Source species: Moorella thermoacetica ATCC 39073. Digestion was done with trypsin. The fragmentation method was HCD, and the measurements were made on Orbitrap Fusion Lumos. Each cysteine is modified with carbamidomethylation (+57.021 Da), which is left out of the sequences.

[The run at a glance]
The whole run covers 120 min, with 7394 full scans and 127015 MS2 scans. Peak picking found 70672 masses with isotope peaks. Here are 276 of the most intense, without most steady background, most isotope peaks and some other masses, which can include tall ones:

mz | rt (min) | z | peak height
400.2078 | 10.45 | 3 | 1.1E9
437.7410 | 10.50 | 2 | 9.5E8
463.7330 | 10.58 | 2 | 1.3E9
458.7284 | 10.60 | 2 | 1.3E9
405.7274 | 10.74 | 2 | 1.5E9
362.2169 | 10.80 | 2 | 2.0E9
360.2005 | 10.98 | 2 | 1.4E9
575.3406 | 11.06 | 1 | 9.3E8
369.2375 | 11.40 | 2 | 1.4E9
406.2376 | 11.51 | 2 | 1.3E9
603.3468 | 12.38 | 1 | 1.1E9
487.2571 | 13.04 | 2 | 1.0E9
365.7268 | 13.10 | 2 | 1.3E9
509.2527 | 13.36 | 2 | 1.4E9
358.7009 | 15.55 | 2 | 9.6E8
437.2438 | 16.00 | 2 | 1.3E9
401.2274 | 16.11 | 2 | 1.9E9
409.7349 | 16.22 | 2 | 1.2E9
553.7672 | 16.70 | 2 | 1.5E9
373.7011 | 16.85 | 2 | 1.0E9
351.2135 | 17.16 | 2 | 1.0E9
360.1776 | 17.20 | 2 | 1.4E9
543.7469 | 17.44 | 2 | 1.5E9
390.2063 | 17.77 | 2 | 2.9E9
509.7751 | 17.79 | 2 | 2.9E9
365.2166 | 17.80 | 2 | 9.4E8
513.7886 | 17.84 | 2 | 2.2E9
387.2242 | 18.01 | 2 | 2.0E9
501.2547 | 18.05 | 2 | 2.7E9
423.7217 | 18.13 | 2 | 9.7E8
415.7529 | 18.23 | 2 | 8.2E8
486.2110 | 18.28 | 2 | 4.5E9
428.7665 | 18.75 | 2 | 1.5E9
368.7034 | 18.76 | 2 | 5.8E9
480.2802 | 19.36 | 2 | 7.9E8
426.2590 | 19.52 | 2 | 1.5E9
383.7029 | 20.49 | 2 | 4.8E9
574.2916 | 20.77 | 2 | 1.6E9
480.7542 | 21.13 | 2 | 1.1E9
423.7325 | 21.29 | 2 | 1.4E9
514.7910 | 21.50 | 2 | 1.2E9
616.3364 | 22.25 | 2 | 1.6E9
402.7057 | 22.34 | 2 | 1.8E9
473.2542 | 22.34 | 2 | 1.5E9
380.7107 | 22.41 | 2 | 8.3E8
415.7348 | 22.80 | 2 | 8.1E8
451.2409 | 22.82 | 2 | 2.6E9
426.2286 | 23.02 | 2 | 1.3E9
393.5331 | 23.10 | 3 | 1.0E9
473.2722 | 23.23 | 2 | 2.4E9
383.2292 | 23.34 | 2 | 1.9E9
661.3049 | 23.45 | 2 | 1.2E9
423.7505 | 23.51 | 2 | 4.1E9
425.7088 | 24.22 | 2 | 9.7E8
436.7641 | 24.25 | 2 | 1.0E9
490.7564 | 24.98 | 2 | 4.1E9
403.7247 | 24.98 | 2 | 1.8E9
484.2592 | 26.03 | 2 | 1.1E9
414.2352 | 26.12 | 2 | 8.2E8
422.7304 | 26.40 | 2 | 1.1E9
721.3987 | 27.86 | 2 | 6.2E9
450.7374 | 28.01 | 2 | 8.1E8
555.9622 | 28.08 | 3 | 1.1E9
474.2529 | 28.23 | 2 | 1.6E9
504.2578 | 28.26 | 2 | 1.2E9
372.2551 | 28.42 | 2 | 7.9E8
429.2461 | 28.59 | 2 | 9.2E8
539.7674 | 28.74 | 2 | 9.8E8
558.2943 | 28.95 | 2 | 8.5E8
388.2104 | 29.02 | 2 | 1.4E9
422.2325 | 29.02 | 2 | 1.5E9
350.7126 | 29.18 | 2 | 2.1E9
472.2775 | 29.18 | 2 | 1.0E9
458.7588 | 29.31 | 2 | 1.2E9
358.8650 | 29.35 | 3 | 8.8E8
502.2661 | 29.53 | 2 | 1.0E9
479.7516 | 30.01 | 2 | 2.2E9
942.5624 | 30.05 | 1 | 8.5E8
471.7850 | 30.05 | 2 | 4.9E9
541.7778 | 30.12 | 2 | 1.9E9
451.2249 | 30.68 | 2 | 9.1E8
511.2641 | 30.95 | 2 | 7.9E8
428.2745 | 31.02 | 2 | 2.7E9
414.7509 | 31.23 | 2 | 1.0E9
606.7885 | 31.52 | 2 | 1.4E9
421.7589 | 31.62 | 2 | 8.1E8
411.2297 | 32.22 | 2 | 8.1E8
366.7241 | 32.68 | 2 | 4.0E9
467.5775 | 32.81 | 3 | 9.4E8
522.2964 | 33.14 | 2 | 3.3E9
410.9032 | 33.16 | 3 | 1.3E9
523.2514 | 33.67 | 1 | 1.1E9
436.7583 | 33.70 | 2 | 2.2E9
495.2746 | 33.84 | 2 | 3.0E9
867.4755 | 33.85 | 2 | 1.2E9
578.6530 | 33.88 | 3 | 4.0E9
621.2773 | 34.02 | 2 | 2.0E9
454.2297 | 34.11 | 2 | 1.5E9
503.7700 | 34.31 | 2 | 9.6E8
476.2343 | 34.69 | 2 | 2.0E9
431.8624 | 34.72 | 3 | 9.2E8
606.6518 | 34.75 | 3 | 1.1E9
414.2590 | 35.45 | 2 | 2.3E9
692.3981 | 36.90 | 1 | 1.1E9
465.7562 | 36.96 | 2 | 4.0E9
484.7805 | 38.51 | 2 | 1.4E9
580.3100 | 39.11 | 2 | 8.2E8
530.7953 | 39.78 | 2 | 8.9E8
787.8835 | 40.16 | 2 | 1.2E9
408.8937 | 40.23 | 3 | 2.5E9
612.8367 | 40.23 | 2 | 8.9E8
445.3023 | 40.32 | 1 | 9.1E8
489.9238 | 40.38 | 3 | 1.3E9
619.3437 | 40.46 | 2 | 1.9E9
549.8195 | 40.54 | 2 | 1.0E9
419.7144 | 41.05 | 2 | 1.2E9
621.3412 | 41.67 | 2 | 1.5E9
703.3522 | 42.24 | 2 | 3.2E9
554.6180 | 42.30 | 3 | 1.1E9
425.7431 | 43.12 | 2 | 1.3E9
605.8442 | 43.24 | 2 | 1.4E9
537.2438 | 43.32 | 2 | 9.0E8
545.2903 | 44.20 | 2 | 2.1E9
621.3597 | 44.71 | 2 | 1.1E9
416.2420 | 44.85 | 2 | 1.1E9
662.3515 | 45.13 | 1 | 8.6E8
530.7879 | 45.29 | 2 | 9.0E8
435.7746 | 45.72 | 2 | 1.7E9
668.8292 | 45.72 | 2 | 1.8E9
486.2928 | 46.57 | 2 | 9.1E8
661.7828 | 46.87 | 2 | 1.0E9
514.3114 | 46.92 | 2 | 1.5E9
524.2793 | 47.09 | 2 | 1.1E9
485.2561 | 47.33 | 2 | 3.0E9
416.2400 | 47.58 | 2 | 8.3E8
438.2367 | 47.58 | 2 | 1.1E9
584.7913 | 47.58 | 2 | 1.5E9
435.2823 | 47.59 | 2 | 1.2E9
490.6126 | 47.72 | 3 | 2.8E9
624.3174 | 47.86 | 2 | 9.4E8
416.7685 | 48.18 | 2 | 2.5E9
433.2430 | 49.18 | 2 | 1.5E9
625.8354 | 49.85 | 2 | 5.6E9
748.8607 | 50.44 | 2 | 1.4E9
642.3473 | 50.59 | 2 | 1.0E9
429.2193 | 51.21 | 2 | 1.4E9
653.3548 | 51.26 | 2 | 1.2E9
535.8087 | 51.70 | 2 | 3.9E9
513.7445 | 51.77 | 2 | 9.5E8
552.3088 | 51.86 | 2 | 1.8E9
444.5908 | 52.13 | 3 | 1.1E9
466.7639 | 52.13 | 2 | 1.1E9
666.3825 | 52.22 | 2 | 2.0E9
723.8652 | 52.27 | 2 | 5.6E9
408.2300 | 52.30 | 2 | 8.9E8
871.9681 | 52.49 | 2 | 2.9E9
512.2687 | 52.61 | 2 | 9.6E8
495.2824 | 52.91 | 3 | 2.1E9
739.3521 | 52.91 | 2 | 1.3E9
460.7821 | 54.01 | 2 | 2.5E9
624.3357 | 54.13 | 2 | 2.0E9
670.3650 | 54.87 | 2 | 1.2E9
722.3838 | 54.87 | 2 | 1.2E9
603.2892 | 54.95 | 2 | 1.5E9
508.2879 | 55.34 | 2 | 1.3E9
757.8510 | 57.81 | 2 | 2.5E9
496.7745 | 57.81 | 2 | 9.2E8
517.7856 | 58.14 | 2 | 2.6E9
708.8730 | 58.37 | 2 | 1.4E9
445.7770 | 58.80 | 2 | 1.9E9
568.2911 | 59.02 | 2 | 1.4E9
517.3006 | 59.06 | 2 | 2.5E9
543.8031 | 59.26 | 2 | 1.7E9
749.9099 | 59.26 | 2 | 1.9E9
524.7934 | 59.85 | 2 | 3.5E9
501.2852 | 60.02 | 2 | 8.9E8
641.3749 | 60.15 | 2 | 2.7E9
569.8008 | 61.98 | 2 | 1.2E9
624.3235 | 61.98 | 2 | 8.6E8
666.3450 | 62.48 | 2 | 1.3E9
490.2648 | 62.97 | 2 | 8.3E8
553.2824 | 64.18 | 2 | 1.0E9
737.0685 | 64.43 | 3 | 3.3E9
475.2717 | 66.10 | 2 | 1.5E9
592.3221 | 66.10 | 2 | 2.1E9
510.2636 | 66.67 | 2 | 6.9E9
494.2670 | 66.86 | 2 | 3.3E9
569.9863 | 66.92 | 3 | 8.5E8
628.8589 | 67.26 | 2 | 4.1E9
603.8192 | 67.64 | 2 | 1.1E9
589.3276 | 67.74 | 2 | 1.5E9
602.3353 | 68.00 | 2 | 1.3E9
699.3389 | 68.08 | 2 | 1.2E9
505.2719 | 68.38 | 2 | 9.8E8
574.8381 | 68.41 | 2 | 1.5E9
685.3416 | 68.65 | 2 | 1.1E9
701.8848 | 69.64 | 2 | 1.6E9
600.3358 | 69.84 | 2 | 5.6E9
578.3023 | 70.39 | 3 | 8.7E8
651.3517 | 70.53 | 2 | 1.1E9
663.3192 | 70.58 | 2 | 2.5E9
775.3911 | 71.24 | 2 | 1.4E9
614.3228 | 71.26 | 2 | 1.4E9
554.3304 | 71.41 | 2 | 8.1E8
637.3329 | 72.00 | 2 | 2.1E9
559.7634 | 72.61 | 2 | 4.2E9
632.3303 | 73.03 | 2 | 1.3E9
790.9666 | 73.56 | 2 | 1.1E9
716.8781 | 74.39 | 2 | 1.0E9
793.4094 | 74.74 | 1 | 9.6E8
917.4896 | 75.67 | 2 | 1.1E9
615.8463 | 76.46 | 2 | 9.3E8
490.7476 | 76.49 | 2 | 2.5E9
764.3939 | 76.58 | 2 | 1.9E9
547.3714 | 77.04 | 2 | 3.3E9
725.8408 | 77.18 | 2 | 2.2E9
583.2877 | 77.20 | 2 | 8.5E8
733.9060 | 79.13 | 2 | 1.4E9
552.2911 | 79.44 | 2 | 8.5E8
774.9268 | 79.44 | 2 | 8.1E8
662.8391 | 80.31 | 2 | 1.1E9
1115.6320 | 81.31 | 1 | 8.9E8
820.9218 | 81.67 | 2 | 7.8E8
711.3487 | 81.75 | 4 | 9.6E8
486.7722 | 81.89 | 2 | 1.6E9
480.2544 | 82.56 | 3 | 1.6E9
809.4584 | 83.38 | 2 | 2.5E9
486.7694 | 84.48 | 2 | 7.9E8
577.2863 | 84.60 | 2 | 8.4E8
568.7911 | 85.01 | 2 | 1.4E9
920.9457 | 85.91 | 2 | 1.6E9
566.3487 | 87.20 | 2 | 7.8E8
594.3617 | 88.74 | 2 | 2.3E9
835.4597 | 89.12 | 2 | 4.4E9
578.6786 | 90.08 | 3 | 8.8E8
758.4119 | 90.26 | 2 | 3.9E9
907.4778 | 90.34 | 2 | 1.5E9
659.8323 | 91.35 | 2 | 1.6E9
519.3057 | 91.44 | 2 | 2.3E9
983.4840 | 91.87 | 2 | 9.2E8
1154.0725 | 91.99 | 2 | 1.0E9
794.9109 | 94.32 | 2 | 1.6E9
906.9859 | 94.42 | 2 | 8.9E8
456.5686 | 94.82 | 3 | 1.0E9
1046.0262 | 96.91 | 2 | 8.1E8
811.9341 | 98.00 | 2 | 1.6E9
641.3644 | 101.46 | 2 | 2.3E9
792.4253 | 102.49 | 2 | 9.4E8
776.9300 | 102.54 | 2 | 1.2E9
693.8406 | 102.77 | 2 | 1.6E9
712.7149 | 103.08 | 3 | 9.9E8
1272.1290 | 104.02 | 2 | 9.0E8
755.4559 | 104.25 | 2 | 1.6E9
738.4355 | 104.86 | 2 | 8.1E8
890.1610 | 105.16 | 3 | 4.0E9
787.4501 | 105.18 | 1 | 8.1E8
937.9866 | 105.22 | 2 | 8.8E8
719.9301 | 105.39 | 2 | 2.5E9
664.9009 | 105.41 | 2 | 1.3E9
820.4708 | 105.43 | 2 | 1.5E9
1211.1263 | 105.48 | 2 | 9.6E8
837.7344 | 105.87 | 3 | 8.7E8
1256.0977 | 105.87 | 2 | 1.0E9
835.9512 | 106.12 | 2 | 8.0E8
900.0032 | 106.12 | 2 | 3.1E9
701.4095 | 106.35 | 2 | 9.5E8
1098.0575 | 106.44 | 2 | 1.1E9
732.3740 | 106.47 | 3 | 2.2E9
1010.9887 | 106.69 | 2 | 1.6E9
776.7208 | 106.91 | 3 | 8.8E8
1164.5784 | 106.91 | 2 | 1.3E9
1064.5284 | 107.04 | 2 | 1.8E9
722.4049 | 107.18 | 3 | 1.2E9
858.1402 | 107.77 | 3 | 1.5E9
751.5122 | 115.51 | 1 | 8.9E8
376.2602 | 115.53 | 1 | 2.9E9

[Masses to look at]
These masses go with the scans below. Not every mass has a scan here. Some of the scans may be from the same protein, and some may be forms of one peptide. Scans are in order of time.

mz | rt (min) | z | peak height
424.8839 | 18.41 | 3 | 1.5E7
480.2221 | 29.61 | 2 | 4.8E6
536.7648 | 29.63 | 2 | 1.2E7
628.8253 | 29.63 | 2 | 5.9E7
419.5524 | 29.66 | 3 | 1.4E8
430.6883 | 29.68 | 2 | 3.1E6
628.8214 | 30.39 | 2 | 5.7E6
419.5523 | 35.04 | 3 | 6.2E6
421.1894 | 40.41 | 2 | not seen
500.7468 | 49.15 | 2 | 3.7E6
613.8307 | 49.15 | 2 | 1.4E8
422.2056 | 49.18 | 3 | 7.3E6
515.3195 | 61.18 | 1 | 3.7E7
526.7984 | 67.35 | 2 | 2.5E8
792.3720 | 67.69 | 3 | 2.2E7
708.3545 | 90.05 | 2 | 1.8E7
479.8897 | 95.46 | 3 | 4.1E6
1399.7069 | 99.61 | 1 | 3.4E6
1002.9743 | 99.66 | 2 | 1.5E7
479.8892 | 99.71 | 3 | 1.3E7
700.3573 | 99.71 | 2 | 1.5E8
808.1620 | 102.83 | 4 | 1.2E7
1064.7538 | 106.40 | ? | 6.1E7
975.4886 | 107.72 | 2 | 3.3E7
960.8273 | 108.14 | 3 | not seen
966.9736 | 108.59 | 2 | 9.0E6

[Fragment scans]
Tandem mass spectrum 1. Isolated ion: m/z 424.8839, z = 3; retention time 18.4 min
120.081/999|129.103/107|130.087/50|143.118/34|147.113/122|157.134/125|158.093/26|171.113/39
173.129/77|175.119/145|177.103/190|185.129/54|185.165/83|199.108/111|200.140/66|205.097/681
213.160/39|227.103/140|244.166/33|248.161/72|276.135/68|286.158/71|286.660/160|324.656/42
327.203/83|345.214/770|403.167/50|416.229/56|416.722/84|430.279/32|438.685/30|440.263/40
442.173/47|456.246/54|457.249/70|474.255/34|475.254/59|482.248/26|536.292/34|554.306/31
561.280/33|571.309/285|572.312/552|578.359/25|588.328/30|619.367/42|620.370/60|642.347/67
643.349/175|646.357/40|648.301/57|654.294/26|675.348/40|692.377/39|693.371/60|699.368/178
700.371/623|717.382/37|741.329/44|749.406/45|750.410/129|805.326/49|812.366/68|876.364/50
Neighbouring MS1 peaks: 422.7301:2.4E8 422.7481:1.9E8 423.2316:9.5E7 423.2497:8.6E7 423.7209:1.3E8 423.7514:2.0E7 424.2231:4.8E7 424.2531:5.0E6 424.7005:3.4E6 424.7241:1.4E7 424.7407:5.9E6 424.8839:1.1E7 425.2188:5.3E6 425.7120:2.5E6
Ion assignments: 175.119 [y1 +R], 805.326 [y7], 403.167 [y7(2+)], 876.364 [y8 +A], 438.685 [y8(2+)], 185.129 [b2 +AL], 158.093 [y1-17], 482.248 [y4-64], 654.294 [y6-64], 741.329 [y7-64], 812.366 [y8-64], 157.134 [a2]
Putative peptide: ALLVASGDM[+15.9949]SHR [0.90]
Likely interfering peptide: FGAPEPTK/2 at m/z 423.72, with 147.113 [y1], 205.097 [b2], 248.161 [y2], 276.135 [b3], 345.214 [y3], 474.255 [y4], 571.309 [y5], 642.347 [y6], 699.368 [y7]

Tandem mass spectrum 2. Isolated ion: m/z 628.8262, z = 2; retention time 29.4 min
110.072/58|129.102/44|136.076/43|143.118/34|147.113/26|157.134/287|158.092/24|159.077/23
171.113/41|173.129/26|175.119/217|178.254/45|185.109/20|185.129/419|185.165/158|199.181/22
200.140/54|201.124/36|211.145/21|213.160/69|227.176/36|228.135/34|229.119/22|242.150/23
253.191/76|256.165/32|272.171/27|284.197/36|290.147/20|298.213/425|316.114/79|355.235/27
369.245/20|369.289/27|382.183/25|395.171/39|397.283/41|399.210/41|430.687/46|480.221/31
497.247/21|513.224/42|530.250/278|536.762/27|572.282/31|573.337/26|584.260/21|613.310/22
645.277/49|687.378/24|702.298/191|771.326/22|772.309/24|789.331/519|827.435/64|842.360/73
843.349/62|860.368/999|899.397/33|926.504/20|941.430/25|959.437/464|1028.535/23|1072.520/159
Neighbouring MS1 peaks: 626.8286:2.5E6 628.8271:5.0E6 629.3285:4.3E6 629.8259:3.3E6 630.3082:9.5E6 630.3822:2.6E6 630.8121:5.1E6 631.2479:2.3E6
Against scan 1, the neutral mass is about 15.99 Da lighter. Recurring here: scan 1's b2 and y1. Shifted by that mass, divided by the ion's charge: that scan's y7 to 789.331, y7(2+) to 395.171, y8 to 860.368, y8(2+) to 430.687.
Ion assignments: 175.119 [y1 +R], 399.210 [y3 +SH], 530.250 [y4 +M], 645.277 [y5 +D], 702.298 [y6 +G], 789.331 [y7 +S], 395.171 [y7(2+)], 860.368 [y8 +A], 430.687 [y8(2+)], 959.437 [y9 +V], 480.221 [y9(2+)], 1072.520 [y10 +L], 536.762 [y10(2+)], 185.129 [b2 +AL], 298.213 [b3 +L], 397.283 [b4 +V], 158.092 [y1-17], 382.183 [y3-17], 513.224 [y4-17], 771.326 [y7-18], 772.309 [y7-17], 842.360 [y8-18], 843.349 [y8-17], 941.430 [y9-18], 157.134 [a2], 369.289 [a4], 143.118 [internal-VA-28], 159.077 [internal-AS], 171.113 [internal-VA], 185.165 [internal-LV-28], 199.181 [internal-LL-28], 213.160 [internal-LV], 227.176 [internal-LL], 284.197 [internal-LVA], 110.072 [Imm-H]
Putative peptide: ALLVASGDMSHR [0.99]

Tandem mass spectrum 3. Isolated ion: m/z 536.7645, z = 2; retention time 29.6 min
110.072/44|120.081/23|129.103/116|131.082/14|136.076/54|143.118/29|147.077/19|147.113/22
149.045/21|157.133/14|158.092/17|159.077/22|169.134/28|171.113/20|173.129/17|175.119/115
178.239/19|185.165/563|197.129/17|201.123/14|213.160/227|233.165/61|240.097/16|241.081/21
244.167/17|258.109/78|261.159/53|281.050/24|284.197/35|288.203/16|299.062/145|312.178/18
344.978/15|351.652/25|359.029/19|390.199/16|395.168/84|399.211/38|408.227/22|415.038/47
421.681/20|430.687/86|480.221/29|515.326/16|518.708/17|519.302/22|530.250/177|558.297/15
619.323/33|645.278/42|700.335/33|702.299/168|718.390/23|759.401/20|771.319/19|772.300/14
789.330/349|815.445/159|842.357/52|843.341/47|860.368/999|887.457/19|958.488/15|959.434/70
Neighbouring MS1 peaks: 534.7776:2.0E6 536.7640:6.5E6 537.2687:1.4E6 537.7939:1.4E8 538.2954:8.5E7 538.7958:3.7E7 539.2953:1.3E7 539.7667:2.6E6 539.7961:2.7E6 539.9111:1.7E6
Relative to scan 2, this peptide measures about 184.12 Da lighter. The two peak together, so the shorter may have broken off the longer in the ion source. Shared peaks include scan 2's y5, y6, y7, y7(2+), y8, y8(2+), y9 and y9(2+). Shifted by that mass: that scan's b4 to 213.160 (b2 here).
Ion assignments: 175.119 [y1 +R], 312.178 [y2 +H], 399.211 [y3 +S], 530.250 [y4 +M], 645.278 [y5 +D], 702.299 [y6 +G], 351.652 [y6(2+)], 789.330 [y7 +S], 395.168 [y7(2+)], 860.368 [y8 +A], 430.687 [y8(2+)], 959.434 [y9 +V], 480.221 [y9(2+)], 213.160 [b2 +LV], 284.197 [b3 +A], 158.092 [y1-17], 771.319 [y7-18], 772.300 [y7-17], 842.357 [y8-18], 843.341 [y8-17], 421.681 [y8-18(2+)], 185.165 [a2], 131.082 [internal-AS-28], 143.118 [internal-VA-28], 159.077 [internal-AS], 171.113 [internal-VA], 110.072 [Imm-H]
Putative peptide: LVASGDMSHR [0.99]

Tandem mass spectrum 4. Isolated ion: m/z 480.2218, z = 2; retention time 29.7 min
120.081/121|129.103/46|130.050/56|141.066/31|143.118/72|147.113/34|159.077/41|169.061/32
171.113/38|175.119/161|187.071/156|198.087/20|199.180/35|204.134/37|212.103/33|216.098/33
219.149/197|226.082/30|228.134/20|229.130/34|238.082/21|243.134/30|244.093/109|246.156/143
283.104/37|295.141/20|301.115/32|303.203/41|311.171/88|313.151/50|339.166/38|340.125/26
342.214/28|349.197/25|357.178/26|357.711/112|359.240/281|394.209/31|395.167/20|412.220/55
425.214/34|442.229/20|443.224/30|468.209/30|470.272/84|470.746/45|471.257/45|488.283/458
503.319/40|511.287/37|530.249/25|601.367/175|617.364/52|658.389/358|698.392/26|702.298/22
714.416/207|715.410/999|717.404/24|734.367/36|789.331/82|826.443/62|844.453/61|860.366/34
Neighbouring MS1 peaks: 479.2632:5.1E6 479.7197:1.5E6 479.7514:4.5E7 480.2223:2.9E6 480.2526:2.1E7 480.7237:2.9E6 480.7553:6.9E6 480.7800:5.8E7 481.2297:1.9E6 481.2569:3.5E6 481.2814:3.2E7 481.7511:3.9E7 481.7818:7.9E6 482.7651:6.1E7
Compared with scan 3, this peptide measures about 113.09 Da lighter. The two peak together, so the shorter may have broken off the longer in the ion source. The peaks in common include scan 3's y1, y4, y6, y7, y7(2+) and y8. Shifted by that mass: that scan's b3 to 171.113 (b2 here).
Ion assignments: 175.119 [y1 +R], 530.249 [y4 +MSH], 702.298 [y6 +GD], 789.331 [y7 +S], 395.167 [y7(2+)], 860.366 [y8 +A], 171.113 [b2 +VA], 143.118 [a2]
Putative peptide: VASGDMSHR [0.70]

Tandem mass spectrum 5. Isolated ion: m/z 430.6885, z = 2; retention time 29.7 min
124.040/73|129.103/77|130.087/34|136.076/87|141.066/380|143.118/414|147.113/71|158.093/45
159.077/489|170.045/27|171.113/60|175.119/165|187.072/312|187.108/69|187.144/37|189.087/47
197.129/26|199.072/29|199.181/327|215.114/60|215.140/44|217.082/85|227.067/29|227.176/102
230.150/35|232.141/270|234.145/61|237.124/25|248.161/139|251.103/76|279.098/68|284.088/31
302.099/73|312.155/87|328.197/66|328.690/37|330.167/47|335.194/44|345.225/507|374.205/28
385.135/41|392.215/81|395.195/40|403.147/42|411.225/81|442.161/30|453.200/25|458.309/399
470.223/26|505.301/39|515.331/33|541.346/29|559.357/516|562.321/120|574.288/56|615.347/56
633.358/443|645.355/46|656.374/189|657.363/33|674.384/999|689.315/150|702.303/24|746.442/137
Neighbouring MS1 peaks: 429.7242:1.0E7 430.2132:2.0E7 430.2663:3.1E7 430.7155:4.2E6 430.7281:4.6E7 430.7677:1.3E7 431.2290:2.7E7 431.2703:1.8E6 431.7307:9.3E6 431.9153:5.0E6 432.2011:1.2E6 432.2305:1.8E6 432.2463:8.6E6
Ion assignments: no assignments
Putative peptide: not identified

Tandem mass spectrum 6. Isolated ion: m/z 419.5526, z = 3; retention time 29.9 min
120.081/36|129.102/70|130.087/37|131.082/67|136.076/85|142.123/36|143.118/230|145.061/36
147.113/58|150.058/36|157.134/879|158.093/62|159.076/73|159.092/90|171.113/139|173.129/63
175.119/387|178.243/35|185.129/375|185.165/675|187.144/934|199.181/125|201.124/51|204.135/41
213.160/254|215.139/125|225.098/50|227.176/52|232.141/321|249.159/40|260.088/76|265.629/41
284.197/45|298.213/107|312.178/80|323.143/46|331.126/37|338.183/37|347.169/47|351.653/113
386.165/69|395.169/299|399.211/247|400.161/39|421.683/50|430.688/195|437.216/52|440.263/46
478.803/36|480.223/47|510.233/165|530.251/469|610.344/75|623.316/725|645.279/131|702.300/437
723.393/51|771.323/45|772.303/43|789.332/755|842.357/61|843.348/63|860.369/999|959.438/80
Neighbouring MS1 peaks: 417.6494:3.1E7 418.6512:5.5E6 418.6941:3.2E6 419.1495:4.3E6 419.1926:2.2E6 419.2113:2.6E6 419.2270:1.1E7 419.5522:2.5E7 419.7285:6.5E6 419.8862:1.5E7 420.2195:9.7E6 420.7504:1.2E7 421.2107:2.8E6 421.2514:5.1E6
The same neutral mass as scan 2, in a different charge state and at about the same time. Recurring here: that scan's y5, y6, y7, y7(2+), y8, y8(2+), y9 and y9(2+).
Ion assignments: 175.119 [y1 +R], 312.178 [y2 +H], 399.211 [y3 +S], 530.251 [y4 +M], 265.629 [y4(2+)], 645.279 [y5 +D], 323.143 [y5(2+)], 702.300 [y6 +G], 351.653 [y6(2+)], 789.332 [y7 +S], 395.169 [y7(2+)], 860.369 [y8 +A], 430.688 [y8(2+)], 959.438 [y9 +V], 480.223 [y9(2+)], 185.129 [b2 +AL], 298.213 [b3 +L], 158.093 [y1-17], 771.323 [y7-18], 772.303 [y7-17], 386.165 [y7-18(2+)], 842.357 [y8-18], 843.348 [y8-17], 421.683 [y8-18(2+)], 157.134 [a2], 131.082 [internal-AS-28], 143.118 [internal-VA-28], 145.061 [internal-SG], 159.076 [internal-AS], 171.113 [internal-VA], 185.165 [internal-LV-28], 199.181 [internal-LL-28], 213.160 [internal-LV], 225.098 [internal-SH], 227.176 [internal-LL], 260.088 [internal-SGD], 284.197 [internal-LVA], 331.126 [internal-ASGD]
Putative peptide: ALLVASGDMSHR [0.99]

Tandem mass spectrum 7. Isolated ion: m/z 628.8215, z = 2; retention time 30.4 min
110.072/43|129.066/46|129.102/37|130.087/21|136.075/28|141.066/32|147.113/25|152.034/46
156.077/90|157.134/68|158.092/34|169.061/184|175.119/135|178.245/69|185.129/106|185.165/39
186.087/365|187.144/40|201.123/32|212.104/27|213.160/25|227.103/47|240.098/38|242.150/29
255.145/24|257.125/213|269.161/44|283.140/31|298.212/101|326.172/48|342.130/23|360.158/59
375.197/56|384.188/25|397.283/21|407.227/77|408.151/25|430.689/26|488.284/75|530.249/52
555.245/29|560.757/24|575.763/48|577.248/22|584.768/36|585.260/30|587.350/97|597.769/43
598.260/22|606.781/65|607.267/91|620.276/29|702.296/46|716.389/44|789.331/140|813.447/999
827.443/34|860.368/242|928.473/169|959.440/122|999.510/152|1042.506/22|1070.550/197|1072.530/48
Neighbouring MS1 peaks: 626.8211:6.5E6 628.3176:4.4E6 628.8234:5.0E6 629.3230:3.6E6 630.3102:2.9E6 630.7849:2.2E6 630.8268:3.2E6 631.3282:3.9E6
Same neutral mass as scan 6, at another charge and at about the same time. The peaks in common include that scan's b3, y1, y4, y6, y7, y8, y8(2+) and y9.
Ion assignments: 175.119 [y1 +R], 530.249 [y4 +MSH], 702.296 [y6 +GD], 789.331 [y7 +S], 860.368 [y8 +A], 430.689 [y8(2+)], 959.440 [y9 +V], 1072.530 [y10 +L], 185.129 [b2 +AL], 298.212 [b3 +L], 397.283 [b4 +V], 158.092 [y1-17], 157.134 [a2], 110.072 [Imm-H]
Putative peptide: ALLVASGDMSHR [0.90]

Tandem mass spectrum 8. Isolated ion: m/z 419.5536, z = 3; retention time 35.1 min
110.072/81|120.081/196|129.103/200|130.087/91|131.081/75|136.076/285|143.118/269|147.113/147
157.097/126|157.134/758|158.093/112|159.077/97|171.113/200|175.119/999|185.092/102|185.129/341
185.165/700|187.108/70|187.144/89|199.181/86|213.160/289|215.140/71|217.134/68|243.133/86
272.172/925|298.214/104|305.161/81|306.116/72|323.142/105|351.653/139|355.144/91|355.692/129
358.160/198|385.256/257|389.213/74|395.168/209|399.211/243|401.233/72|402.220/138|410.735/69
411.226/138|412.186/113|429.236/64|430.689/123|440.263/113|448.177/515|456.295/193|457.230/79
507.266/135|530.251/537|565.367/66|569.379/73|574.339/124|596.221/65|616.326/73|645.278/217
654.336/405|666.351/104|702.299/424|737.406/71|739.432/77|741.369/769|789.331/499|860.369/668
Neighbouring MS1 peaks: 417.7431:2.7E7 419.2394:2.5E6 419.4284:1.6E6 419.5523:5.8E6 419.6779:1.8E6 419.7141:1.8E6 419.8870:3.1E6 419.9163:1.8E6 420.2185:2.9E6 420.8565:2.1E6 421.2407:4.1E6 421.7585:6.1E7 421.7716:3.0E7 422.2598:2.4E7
Same neutral mass as scan 2, at another charge, but 6 min later. The peaks in common include scan 2's y3, y4, y5, y6, y7, y7(2+), y8 and y8(2+).
Ion assignments: 175.119 [y1 +R], 399.211 [y3 +SH], 530.251 [y4 +M], 645.278 [y5 +D], 323.142 [y5(2+)], 702.299 [y6 +G], 351.653 [y6(2+)], 789.331 [y7 +S], 395.168 [y7(2+)], 860.369 [y8 +A], 430.689 [y8(2+)], 185.129 [b2 +AL], 298.214 [b3 +L], 158.093 [y1-17], 157.134 [a2], 110.072 [Imm-H]
Putative peptide: ALLVASGDMSHR [0.99]

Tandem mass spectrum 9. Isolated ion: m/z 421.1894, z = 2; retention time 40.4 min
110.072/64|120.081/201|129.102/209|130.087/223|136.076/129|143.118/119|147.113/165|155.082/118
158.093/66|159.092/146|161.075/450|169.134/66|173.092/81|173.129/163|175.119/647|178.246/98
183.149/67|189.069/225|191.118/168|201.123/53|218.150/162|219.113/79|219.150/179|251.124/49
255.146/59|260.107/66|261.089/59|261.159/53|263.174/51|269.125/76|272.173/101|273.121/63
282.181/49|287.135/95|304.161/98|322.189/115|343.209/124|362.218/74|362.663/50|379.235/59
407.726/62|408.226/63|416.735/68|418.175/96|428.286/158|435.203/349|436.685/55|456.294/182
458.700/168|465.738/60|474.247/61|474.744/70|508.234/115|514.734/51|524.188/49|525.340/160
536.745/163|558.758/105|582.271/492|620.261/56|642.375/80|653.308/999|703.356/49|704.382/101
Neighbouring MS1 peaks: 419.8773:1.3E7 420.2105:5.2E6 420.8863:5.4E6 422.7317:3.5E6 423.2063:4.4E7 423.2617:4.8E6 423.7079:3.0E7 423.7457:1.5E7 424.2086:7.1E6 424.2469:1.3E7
Ion assignments: 175.119 [y1 +R], 304.161 [y2 +E], 435.203 [y3 +M], 582.271 [y4 +F], 653.308 [y5 +A], 189.069 [b2 +GM], 260.107 [b3 +A], 158.093 [y1-17], 287.135 [y2-17], 418.175 [y3-17], 161.075 [a2], 191.118 [internal-AF-28], 219.113 [internal-AF], 261.089 [internal-ME], 120.081 [Imm-F]
Putative peptide: GMAFMER [0.98]

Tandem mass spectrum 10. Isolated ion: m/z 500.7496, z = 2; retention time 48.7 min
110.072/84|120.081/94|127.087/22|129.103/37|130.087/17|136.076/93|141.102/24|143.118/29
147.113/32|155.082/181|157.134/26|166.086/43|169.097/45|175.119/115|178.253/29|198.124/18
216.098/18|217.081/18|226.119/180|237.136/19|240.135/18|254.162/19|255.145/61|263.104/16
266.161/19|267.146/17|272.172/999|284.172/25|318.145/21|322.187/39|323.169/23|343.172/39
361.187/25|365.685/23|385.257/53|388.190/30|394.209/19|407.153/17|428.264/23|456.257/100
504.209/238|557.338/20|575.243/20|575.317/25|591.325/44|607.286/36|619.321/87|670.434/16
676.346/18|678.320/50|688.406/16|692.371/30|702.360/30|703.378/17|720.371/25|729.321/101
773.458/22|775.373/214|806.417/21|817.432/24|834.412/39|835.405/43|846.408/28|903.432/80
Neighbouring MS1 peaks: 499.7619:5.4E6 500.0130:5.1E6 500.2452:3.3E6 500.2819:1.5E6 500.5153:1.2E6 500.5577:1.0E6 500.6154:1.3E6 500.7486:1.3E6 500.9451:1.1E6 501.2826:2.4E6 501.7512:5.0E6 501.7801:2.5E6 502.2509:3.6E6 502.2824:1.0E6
Ion assignments: 175.119 [y1 +R], 272.172 [y2 +P], 607.286 [y5 +GYD], 678.320 [y6 +A], 775.373 [y7 +P], 388.190 [y7(2+)], 846.408 [y8 +A], 903.432 [y9 +G], 155.082 [b2 +PG], 226.119 [b3 +A], 323.169 [b4 +P], 394.209 [b5 +A], 729.321 [b8 +GYD], 254.162 [y2-18], 255.145 [y2-17], 127.087 [a2], 198.124 [a3], 141.102 [internal-AP-28], 169.097 [internal-AP], 240.135 [internal-APA], 407.153 [internal-AGYD], 504.209 [internal-PAGYD], 136.076 [Imm-Y]
Putative peptide: PGAPAGYDPR [0.90]

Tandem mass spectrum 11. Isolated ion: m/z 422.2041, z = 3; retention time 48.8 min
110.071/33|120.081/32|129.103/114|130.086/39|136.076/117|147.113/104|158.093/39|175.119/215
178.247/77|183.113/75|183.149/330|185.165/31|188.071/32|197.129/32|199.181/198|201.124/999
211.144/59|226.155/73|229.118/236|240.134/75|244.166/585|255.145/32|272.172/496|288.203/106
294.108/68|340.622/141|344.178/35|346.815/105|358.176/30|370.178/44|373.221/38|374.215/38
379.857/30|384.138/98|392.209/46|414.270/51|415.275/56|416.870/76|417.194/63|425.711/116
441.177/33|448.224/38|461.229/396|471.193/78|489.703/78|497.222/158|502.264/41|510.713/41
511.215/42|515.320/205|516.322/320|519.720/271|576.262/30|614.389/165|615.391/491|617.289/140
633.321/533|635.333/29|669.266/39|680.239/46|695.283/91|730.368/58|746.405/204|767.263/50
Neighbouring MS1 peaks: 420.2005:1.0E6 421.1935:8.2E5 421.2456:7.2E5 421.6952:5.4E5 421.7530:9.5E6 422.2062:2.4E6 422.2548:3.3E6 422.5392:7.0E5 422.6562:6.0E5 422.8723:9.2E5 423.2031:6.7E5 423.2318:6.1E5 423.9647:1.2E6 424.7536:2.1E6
Ion assignments: 175.119 [y1 +R], 272.172 [y2 +P], 471.193 [y9(2+)], 519.720 [y10(2+) +P], 346.815 [y10(3+)], 576.262 [y11(2+) +L], 158.093 [y1-17], 255.145 [y2-17], 510.713 [y10-18(2+)], 199.181 [a2], 136.076 [Imm-Y], 511.215 [y10-18(2+) M+1]
Putative peptide: LLPGAPAGYDPR with a calcium ion in place of two protons (+37.947 Da) (unlocalised) [0.40]

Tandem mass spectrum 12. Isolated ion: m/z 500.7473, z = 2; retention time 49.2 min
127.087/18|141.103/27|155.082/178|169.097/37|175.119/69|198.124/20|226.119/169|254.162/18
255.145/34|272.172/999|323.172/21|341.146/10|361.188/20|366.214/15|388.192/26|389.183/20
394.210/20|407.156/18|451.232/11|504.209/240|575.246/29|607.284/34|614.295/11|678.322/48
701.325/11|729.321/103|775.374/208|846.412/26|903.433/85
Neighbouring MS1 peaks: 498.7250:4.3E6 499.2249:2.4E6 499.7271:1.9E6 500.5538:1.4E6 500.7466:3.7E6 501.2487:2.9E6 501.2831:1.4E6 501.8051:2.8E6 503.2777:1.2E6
Same precursor as scan 10 and at about the same time. Recurring here: scan 10's y1, y2, y5, y6, y7, y7(2+), y8 and y9.
Ion assignments: 175.119 [y1 +R], 272.172 [y2 +P], 607.284 [y5 +GYD], 678.322 [y6 +A], 775.374 [y7 +P], 388.192 [y7(2+)], 846.412 [y8 +A], 903.433 [y9 +G], 155.082 [b2 +PG], 226.119 [b3 +A], 323.172 [b4 +P], 394.210 [b5 +A], 451.232 [b6 +G], 614.295 [b7 +Y], 729.321 [b8 +D], 254.162 [y2-18], 255.145 [y2-17], 127.087 [a2], 198.124 [a3], 366.214 [a5], 701.325 [a8], 141.103 [internal-AP-28], 169.097 [internal-AP], 389.183 [internal-PAGY], 407.156 [internal-AGYD], 504.209 [internal-PAGYD]
Putative peptide: PGAPAGYDPR [0.99]

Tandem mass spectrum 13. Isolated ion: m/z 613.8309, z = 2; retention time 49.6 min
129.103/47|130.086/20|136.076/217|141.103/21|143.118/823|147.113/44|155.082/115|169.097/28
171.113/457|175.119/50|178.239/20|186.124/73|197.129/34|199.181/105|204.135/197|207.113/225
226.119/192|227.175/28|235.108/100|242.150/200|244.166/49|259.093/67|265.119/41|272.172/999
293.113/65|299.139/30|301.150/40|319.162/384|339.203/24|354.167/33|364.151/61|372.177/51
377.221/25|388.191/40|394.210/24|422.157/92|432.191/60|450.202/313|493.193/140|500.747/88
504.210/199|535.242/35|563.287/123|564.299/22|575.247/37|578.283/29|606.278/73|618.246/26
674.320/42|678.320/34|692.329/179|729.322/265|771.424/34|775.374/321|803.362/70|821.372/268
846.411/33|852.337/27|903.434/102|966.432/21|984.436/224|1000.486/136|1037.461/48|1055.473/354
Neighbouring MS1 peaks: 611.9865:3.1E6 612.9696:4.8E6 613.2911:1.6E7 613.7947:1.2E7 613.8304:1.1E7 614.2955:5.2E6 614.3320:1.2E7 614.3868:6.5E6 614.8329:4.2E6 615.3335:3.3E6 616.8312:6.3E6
Relative to scan 10, the neutral mass is about 226.16 Da heavier. The two peak together, so the shorter may have broken off the longer in the ion source. Shared peaks include that scan's y1, y2, y6, y7, y7(2+), y8 and y9.
Ion assignments: 175.119 [y1 +R], 272.172 [y2 +P], 678.320 [y6], 775.374 [y7 +P], 388.191 [y7(2+)], 846.411 [y8 +A], 903.434 [y9 +G], 1000.486 [y10 +P], 500.747 [y10(2+)], 227.175 [b2 +LL], 199.181 [a2], 226.119 [internal-PGA], 339.203 [internal-LPGA], 394.210 [internal-PGAPA], 504.210 [internal-PAGYD], 136.076 [Imm-Y]
Putative peptide: LLPGAPAGYDPR [0.99]

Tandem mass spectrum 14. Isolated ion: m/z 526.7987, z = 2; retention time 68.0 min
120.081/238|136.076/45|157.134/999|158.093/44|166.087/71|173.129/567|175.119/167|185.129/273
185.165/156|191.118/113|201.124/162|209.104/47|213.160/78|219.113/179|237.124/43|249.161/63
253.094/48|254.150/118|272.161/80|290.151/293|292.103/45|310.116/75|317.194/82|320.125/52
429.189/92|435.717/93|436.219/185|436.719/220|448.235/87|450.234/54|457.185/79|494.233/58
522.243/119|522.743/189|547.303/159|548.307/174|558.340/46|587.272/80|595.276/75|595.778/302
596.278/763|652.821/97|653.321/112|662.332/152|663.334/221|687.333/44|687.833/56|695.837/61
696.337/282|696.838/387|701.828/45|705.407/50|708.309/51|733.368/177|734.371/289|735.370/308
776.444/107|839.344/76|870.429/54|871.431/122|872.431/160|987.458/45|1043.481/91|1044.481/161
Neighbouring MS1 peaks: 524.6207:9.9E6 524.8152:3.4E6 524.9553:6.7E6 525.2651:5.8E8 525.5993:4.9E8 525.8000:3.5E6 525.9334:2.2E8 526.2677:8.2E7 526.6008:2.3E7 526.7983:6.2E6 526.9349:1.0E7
Ion assignments: 175.119 [y1 +R], 558.340 [y6], 705.407 [y7 +F], 776.444 [y8 +A], 158.093 [y1-17], 249.161 [a2], 120.081 [Imm-F], 136.076 [Imm-Y]
Putative peptide: LYAFGAALAR [0.90]

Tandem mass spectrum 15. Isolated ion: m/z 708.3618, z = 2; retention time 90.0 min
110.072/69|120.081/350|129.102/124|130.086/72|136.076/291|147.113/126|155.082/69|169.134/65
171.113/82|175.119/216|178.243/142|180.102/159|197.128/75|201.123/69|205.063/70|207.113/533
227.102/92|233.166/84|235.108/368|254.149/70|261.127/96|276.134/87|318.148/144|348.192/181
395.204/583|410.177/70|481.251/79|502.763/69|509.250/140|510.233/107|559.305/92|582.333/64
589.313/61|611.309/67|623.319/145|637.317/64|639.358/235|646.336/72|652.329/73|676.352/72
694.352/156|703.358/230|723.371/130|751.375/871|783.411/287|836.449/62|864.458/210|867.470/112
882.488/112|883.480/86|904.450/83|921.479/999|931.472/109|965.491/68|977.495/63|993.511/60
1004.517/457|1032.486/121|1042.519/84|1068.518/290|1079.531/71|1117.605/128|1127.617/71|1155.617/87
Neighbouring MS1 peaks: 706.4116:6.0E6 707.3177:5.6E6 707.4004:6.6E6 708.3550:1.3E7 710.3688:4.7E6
Ion assignments: 175.119 [y1 +R], 395.204 [y3 +GY], 510.233 [y4 +D], 623.319 [y5 +L], 694.352 [y6 +A], 751.375 [y7 +G], 864.458 [y8 +L], 921.479 [y9 +G], 1068.518 [y10 +M[+15.9949]], 235.108 [b2 +SF], 348.192 [b3 +I], 904.450 [y9-17], 1004.517 [y10-64], 1117.605 [y11-64], 207.113 [a2], 676.352 [p-64(2+)], 171.113 [internal-GL], 205.063 [internal-M[+15.9949]G], 261.127 [internal-IM[+15.9949]], 318.148 [internal-IM[+15.9949]G], 120.081 [Imm-F], 136.076 [Imm-Y]
Putative peptide: SFIM[+15.9949]GLGALDGYR [0.90]

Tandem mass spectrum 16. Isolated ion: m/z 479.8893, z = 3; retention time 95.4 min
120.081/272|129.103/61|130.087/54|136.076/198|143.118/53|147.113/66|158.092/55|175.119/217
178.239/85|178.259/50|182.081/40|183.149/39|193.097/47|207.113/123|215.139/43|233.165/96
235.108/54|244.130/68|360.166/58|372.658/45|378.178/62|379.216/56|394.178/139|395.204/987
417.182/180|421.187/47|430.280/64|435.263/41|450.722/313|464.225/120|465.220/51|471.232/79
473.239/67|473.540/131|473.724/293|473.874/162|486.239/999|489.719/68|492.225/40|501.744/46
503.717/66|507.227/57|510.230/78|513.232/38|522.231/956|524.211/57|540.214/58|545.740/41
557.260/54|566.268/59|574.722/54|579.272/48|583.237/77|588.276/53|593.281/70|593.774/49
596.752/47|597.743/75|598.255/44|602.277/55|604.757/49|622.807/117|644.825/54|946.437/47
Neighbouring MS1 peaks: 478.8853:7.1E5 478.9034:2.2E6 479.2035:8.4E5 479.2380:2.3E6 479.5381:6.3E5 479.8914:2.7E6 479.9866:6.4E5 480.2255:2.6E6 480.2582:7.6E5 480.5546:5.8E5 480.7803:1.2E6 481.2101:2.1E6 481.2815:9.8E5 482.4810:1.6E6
Ion assignments: 175.119 [y1 +R], 395.204 [y3 +GY], 545.740 [y10(2+)], 602.277 [y11(2+) +I], 235.108 [b2 +SF], 158.092 [y1-17], 378.178 [y3-17], 207.113 [a2], 120.081 [Imm-F], 136.076 [Imm-Y]
Putative peptide: SFIMGLGALDGYR plus a calcium ion in place of two protons (+37.947 Da), site not determined [0.40]

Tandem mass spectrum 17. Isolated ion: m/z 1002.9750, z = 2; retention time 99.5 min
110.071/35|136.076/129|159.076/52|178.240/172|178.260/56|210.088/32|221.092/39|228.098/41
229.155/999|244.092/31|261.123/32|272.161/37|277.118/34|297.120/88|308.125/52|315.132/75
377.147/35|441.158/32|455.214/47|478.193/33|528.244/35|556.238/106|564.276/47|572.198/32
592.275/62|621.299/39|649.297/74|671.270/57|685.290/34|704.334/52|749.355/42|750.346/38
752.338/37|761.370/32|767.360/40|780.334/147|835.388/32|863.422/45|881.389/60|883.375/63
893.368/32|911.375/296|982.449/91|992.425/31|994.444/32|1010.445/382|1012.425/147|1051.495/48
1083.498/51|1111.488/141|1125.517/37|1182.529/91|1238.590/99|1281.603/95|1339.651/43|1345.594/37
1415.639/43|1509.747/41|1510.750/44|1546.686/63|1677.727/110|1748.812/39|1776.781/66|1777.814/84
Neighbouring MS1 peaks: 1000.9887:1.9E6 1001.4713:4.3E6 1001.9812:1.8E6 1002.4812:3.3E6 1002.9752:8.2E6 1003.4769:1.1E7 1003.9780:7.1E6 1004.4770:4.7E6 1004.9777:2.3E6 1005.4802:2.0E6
Ion assignments: 229.155 [y2 +PL], 1238.590 [y11], 1339.651 [y12 +T], 1509.747 [y14 +GL], 159.076 [b2 +AS], 767.360 [b8], 1415.639 [b14], 1546.686 [b15 +M], 1677.727 [b16 +M], 1776.781 [b17 +V], 228.098 [b3-18], 315.132 [b4-18], 478.193 [b5-18], 749.355 [b8-18], 272.161 [internal-GLT], 308.125 [internal-SYG], 441.158 [internal-DHGM], 455.214 [internal-PELD], 592.275 [internal-PELDH], 649.297 [internal-PELDHG], 110.071 [Imm-H], 136.076 [Imm-Y], 1510.750 [y14 M+1]
Putative peptide: ASSSYGLTPELDHGMMVPL [0.90]

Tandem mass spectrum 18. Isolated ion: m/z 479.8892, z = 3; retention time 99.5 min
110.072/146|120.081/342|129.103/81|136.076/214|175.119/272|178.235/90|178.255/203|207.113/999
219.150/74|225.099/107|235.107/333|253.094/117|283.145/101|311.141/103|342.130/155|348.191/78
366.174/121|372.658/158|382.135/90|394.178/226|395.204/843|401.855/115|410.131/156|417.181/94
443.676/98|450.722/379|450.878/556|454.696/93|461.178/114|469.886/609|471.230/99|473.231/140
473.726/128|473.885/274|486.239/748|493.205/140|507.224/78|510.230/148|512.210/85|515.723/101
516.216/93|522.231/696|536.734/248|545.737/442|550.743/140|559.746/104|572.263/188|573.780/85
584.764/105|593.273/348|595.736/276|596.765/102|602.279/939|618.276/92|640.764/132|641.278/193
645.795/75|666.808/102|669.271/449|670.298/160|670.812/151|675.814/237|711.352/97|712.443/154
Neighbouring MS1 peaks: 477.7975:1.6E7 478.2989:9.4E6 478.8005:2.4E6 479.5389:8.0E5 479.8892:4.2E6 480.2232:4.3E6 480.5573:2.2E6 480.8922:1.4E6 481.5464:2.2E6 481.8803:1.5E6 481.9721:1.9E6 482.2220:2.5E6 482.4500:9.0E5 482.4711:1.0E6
Ion assignments: no assignments
Putative peptide: none found

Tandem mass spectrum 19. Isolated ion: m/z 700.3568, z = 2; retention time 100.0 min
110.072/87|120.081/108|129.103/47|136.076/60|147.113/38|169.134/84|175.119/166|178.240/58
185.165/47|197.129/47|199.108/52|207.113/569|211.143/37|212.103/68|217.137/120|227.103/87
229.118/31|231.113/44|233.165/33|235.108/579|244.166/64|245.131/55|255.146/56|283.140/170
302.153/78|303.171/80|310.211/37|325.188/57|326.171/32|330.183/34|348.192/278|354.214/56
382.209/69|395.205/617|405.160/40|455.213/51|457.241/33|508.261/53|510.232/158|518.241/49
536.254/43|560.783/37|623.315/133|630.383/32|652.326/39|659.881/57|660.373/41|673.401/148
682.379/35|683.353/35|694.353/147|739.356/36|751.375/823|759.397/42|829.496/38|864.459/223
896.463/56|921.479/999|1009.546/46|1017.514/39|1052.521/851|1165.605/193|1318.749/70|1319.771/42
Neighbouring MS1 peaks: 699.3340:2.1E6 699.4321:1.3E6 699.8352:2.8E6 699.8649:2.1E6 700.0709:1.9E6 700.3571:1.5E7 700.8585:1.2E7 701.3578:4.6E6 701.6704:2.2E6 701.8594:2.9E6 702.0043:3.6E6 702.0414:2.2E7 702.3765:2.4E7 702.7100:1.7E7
Against scan 15, the neutral mass is about 16.01 Da lighter. Recurring here: scan 15's y1, y3, y4, y5, y6, y7, y8 and y9. Moved by the same mass: scan 15's y10 to 1052.521.
Ion assignments: 175.119 [y1 +R], 395.205 [y3 +GY], 510.232 [y4 +D], 623.315 [y5 +L], 694.353 [y6 +A], 751.375 [y7 +G], 864.459 [y8 +L], 921.479 [y9 +G], 1052.521 [y10 +M], 1165.605 [y11 +I], 235.108 [b2 +SF], 348.192 [b3 +I], 536.254 [b5 +MG], 330.183 [b3-18], 518.241 [b5-18], 207.113 [a2], 508.261 [a5], 217.137 [internal-IM-28], 229.118 [internal-LD], 245.131 [internal-IM], 302.153 [internal-IMG], 120.081 [Imm-F], 136.076 [Imm-Y]
Putative peptide: SFIMGLGALDGYR [0.99]

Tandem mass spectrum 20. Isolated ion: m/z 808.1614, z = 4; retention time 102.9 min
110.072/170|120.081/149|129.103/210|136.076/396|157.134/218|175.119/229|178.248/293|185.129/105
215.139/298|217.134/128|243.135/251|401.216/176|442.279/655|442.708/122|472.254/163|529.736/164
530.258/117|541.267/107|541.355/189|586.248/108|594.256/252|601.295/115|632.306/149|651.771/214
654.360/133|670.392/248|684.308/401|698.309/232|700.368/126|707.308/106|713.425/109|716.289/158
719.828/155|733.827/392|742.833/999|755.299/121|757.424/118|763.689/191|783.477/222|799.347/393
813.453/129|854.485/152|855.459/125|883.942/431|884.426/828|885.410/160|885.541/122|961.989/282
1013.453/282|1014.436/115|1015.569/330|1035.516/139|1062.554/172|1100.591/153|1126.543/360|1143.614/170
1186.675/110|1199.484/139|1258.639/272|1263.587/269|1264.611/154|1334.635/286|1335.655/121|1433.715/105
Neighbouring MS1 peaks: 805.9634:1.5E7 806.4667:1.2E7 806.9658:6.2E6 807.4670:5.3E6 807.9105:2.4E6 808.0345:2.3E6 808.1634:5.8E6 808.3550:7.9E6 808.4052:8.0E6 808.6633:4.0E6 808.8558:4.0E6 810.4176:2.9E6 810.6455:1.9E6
Ion assignments: 175.119 [y1 +R], 401.216 [y3 +PE], 472.254 [y4 +A], 601.295 [y5 +E], 884.426 [y8 +PGE], 442.708 [y8(2+)], 1013.453 [y9 +E], 1126.543 [y10 +L], 1263.587 [y11 +H], 632.306 [y11(2+)], 1334.635 [y12 +A], 1433.715 [y13 +V], 883.942 [y16(2+) +GYL], 961.989 [y18(2+) +GV], 1035.516 [y19(2+) +F], 713.425 [b7], 1062.554 [b10 +YEG], 110.072 [Imm-H], 120.081 [Imm-F], 136.076 [Imm-Y]
Putative peptide: VKGEVLSYEGPFGVGYLVAHLEPGEEAPER isolated at M+1 [0.99]

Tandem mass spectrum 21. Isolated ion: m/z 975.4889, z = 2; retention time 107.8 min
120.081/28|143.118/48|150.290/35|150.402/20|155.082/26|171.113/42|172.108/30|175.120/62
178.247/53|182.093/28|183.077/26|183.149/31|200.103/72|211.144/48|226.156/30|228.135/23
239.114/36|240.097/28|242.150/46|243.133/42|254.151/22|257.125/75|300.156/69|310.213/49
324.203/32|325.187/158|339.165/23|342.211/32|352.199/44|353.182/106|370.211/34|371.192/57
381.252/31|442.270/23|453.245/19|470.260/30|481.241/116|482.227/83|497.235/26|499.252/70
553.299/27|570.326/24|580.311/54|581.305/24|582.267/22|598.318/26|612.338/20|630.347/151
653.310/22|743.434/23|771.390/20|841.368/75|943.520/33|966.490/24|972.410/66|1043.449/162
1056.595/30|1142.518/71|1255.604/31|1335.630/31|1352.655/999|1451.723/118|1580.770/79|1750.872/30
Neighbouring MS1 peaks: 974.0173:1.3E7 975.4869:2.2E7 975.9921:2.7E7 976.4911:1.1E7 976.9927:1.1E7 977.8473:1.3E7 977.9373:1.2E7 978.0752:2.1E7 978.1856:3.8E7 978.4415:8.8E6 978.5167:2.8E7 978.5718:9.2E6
Compared with scan 9, this peptide measures about 1108.60 Da heavier. The peaks in common include that scan's y1, y4 and y5.
Ion assignments: 175.120 [y1 +R], 582.267 [y4 +FME], 653.310 [y5 +A], 841.368 [y7 +GM], 972.410 [y8 +M], 1043.449 [y9 +A], 1142.518 [y10 +V], 1255.604 [y11 +L], 1352.655 [y12 +P], 1451.723 [y13 +V], 1580.770 [y14 +E], 1750.872 [y16 +GL], 200.103 [b2 +QA], 257.125 [b3 +G], 370.211 [b4 +L], 499.252 [b5 +E], 598.318 [b6 +V], 1335.630 [y12-17], 182.093 [b2-18], 183.077 [b2-17], 239.114 [b3-18], 240.097 [b3-17], 352.199 [b4-18], 353.182 [b4-17], 481.241 [b5-18], 482.227 [b5-17], 580.311 [b6-18], 172.108 [a2], 342.211 [a4], 570.326 [a6], 966.490 [p-18(2+)], 143.118 [internal-GL-28], 171.113 [internal-GL], 183.149 [internal-PL-28], 211.144 [internal-PL], 242.150 [internal-AGL], 243.133 [internal-LE], 300.156 [internal-GLE], 310.213 [internal-VPL], 371.192 [internal-AGLE], 381.252 [internal-PLVA], 120.081 [Imm-F]
Putative peptide: QAGLEVPLVAMGMAFMER [0.99]

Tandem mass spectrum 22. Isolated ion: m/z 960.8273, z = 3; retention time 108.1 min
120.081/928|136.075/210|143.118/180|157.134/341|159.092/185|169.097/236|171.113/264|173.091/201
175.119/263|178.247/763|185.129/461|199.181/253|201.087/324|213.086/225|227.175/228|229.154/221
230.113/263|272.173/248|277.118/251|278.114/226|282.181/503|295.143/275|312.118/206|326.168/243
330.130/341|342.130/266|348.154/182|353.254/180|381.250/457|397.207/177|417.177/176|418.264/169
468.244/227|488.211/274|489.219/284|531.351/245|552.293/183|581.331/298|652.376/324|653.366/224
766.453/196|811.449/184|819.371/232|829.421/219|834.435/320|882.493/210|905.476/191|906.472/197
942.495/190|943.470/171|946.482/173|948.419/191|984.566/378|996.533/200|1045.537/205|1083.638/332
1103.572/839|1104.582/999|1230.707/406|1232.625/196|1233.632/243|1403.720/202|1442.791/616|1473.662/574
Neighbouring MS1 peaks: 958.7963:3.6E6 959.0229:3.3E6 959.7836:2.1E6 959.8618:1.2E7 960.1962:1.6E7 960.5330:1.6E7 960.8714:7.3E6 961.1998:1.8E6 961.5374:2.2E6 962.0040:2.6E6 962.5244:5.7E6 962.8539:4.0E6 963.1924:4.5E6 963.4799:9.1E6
Ion assignments: 175.119 [y1 +R], 819.371 [y8], 948.419 [y9 +E], 1473.662 [y14], 942.495 [y18(2+)], 811.449 [b8]
Putative peptide: N[+0.9840]LLAALDVEGILAIPEDLAEGAGECGLR [0.20]; else NLLAALDVEGILAIPEDLAEGAGECGLR isolated at M+1 [0.10]; else AVKPFGMSYARIETRSTYHQNLGPR isolated at M+1 [0.05]

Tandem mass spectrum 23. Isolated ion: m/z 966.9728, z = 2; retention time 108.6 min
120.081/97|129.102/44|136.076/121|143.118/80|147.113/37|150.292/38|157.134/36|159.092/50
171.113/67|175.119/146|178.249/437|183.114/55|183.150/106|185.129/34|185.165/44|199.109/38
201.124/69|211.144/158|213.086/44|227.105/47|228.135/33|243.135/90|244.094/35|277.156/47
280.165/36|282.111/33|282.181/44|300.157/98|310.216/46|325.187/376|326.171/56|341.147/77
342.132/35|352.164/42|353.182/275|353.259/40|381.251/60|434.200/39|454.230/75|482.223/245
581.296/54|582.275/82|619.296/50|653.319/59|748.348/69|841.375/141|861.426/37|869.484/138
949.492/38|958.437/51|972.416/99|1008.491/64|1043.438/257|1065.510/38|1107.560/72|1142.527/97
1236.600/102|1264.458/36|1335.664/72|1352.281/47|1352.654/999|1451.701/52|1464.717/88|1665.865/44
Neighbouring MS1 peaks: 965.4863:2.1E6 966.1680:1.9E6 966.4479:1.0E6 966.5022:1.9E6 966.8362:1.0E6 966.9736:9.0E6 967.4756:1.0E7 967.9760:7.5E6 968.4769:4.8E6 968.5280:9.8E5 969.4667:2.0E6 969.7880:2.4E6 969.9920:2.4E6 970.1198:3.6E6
Against scan 21, this peptide measures about 17.03 Da lighter. The peaks in common include that scan's y4, y5, y7, y8, y9, y10, y12 and y13. Shifted by that mass: scan 21's b4 to 353.182, b5 to 482.223, b6 to 581.296.
Ion assignments: 175.119 [y1 +R], 582.275 [y4 +FME], 653.319 [y5 +A], 841.375 [y7 +GM], 972.416 [y8 +M], 1043.438 [y9 +A], 1142.527 [y10 +V], 1352.654 [y12 +PL], 1451.701 [y13 +V], 353.182 [b4], 482.223 [b5 +E], 581.296 [b6 +V], 619.296 [y11-18(2+)], 325.187 [a4], 454.230 [a5], 143.118 [internal-GL-28], 171.113 [internal-GL], 183.150 [internal-PL-28], 211.144 [internal-PL], 243.135 [internal-LE], 300.157 [internal-GLE], 310.216 [internal-VPL], 326.171 [internal-EVP], 381.251 [internal-PLVA], 120.081 [Imm-F]
Putative peptide: [-17.0265]-QAGLEVPLVAMGMAFMER [0.99]

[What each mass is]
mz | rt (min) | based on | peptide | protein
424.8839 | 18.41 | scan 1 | ALLVASGDM[+15.9949]SHR | Extradiol ring-cleavage dioxygenase, class III enzyme, subunit B (Q2RG57)
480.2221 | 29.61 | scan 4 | VASGDMSHR (uncertain) | Extradiol ring-cleavage dioxygenase, class III enzyme, subunit B (Q2RG57), if the peptide is right
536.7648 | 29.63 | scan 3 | LVASGDMSHR | Extradiol ring-cleavage dioxygenase, class III enzyme, subunit B (Q2RG57)
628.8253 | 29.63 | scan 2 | ALLVASGDMSHR | Extradiol ring-cleavage dioxygenase, class III enzyme, subunit B (Q2RG57)
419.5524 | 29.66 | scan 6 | ALLVASGDMSHR | Extradiol ring-cleavage dioxygenase, class III enzyme, subunit B (Q2RG57)
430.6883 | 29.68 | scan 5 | no label | -
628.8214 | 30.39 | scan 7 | ALLVASGDMSHR | Extradiol ring-cleavage dioxygenase, class III enzyme, subunit B (Q2RG57)
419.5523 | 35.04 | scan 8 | ALLVASGDMSHR | Extradiol ring-cleavage dioxygenase, class III enzyme, subunit B (Q2RG57)
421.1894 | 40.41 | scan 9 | GMAFMER | Extradiol ring-cleavage dioxygenase, class III enzyme, subunit B (Q2RG57)
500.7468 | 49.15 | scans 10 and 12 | PGAPAGYDPR | Extradiol ring-cleavage dioxygenase, class III enzyme, subunit B (Q2RG57)
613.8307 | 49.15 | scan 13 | LLPGAPAGYDPR | Extradiol ring-cleavage dioxygenase, class III enzyme, subunit B (Q2RG57)
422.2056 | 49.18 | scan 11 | LLPGAPAGYDPR with a calcium ion in place of two protons (+37.947 Da); the site is not settled (only a guess) | Extradiol ring-cleavage dioxygenase, class III enzyme, subunit B (Q2RG57), if the peptide is right
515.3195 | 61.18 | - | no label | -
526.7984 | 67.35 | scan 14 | LYAFGAALAR | Extradiol ring-cleavage dioxygenase, class III enzyme, subunit B (Q2RG57)
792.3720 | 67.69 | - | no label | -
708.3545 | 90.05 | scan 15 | SFIM[+15.9949]GLGALDGYR | Extradiol ring-cleavage dioxygenase, class III enzyme, subunit B (Q2RG57)
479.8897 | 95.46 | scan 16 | SFIMGLGALDGYR with a calcium ion in place of two protons (+37.947 Da); the site is not settled (only a guess) | Extradiol ring-cleavage dioxygenase, class III enzyme, subunit B (Q2RG57), if the peptide is right
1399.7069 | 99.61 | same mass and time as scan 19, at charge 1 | SFIMGLGALDGYR | Extradiol ring-cleavage dioxygenase, class III enzyme, subunit B (Q2RG57)
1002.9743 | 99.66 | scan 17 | ASSSYGLTPELDHGMMVPL | Extradiol ring-cleavage dioxygenase, class III enzyme, subunit B (Q2RG57)
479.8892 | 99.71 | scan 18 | no label | -
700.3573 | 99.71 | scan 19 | SFIMGLGALDGYR | Extradiol ring-cleavage dioxygenase, class III enzyme, subunit B (Q2RG57)
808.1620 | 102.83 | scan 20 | VKGEVLSYEGPFGVGYLVAHLEPGEEAPER isolated at M+1 | Extradiol ring-cleavage dioxygenase, class III enzyme, subunit B (Q2RG57)
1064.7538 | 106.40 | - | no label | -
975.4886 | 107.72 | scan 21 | QAGLEVPLVAMGMAFMER | Extradiol ring-cleavage dioxygenase, class III enzyme, subunit B (Q2RG57)
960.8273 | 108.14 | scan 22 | N[+0.9840]LLAALDVEGILAIPEDLAEGAGECGLR (only a guess) | Extradiol ring-cleavage dioxygenase, class III enzyme, subunit B (Q2RG57), if the peptide is right
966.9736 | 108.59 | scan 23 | [-17.0265]-QAGLEVPLVAMGMAFMER | Extradiol ring-cleavage dioxygenase, class III enzyme, subunit B (Q2RG57)

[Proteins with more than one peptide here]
- Scans 1, 2, 3, 6, 7, 8, 9, 10, 12, 13, 14, 15, 17, 19, 20, 21 and 23: 10 peptides of Extradiol ring-cleavage dioxygenase, class III enzyme, subunit B (Moth_2295, Q2RG57). These scans cover residues 116-134, 139-156, 159-168, 177-200 and 238-280 of its 459 residues. Scans 4, 11, 16 and 22 may belong here too.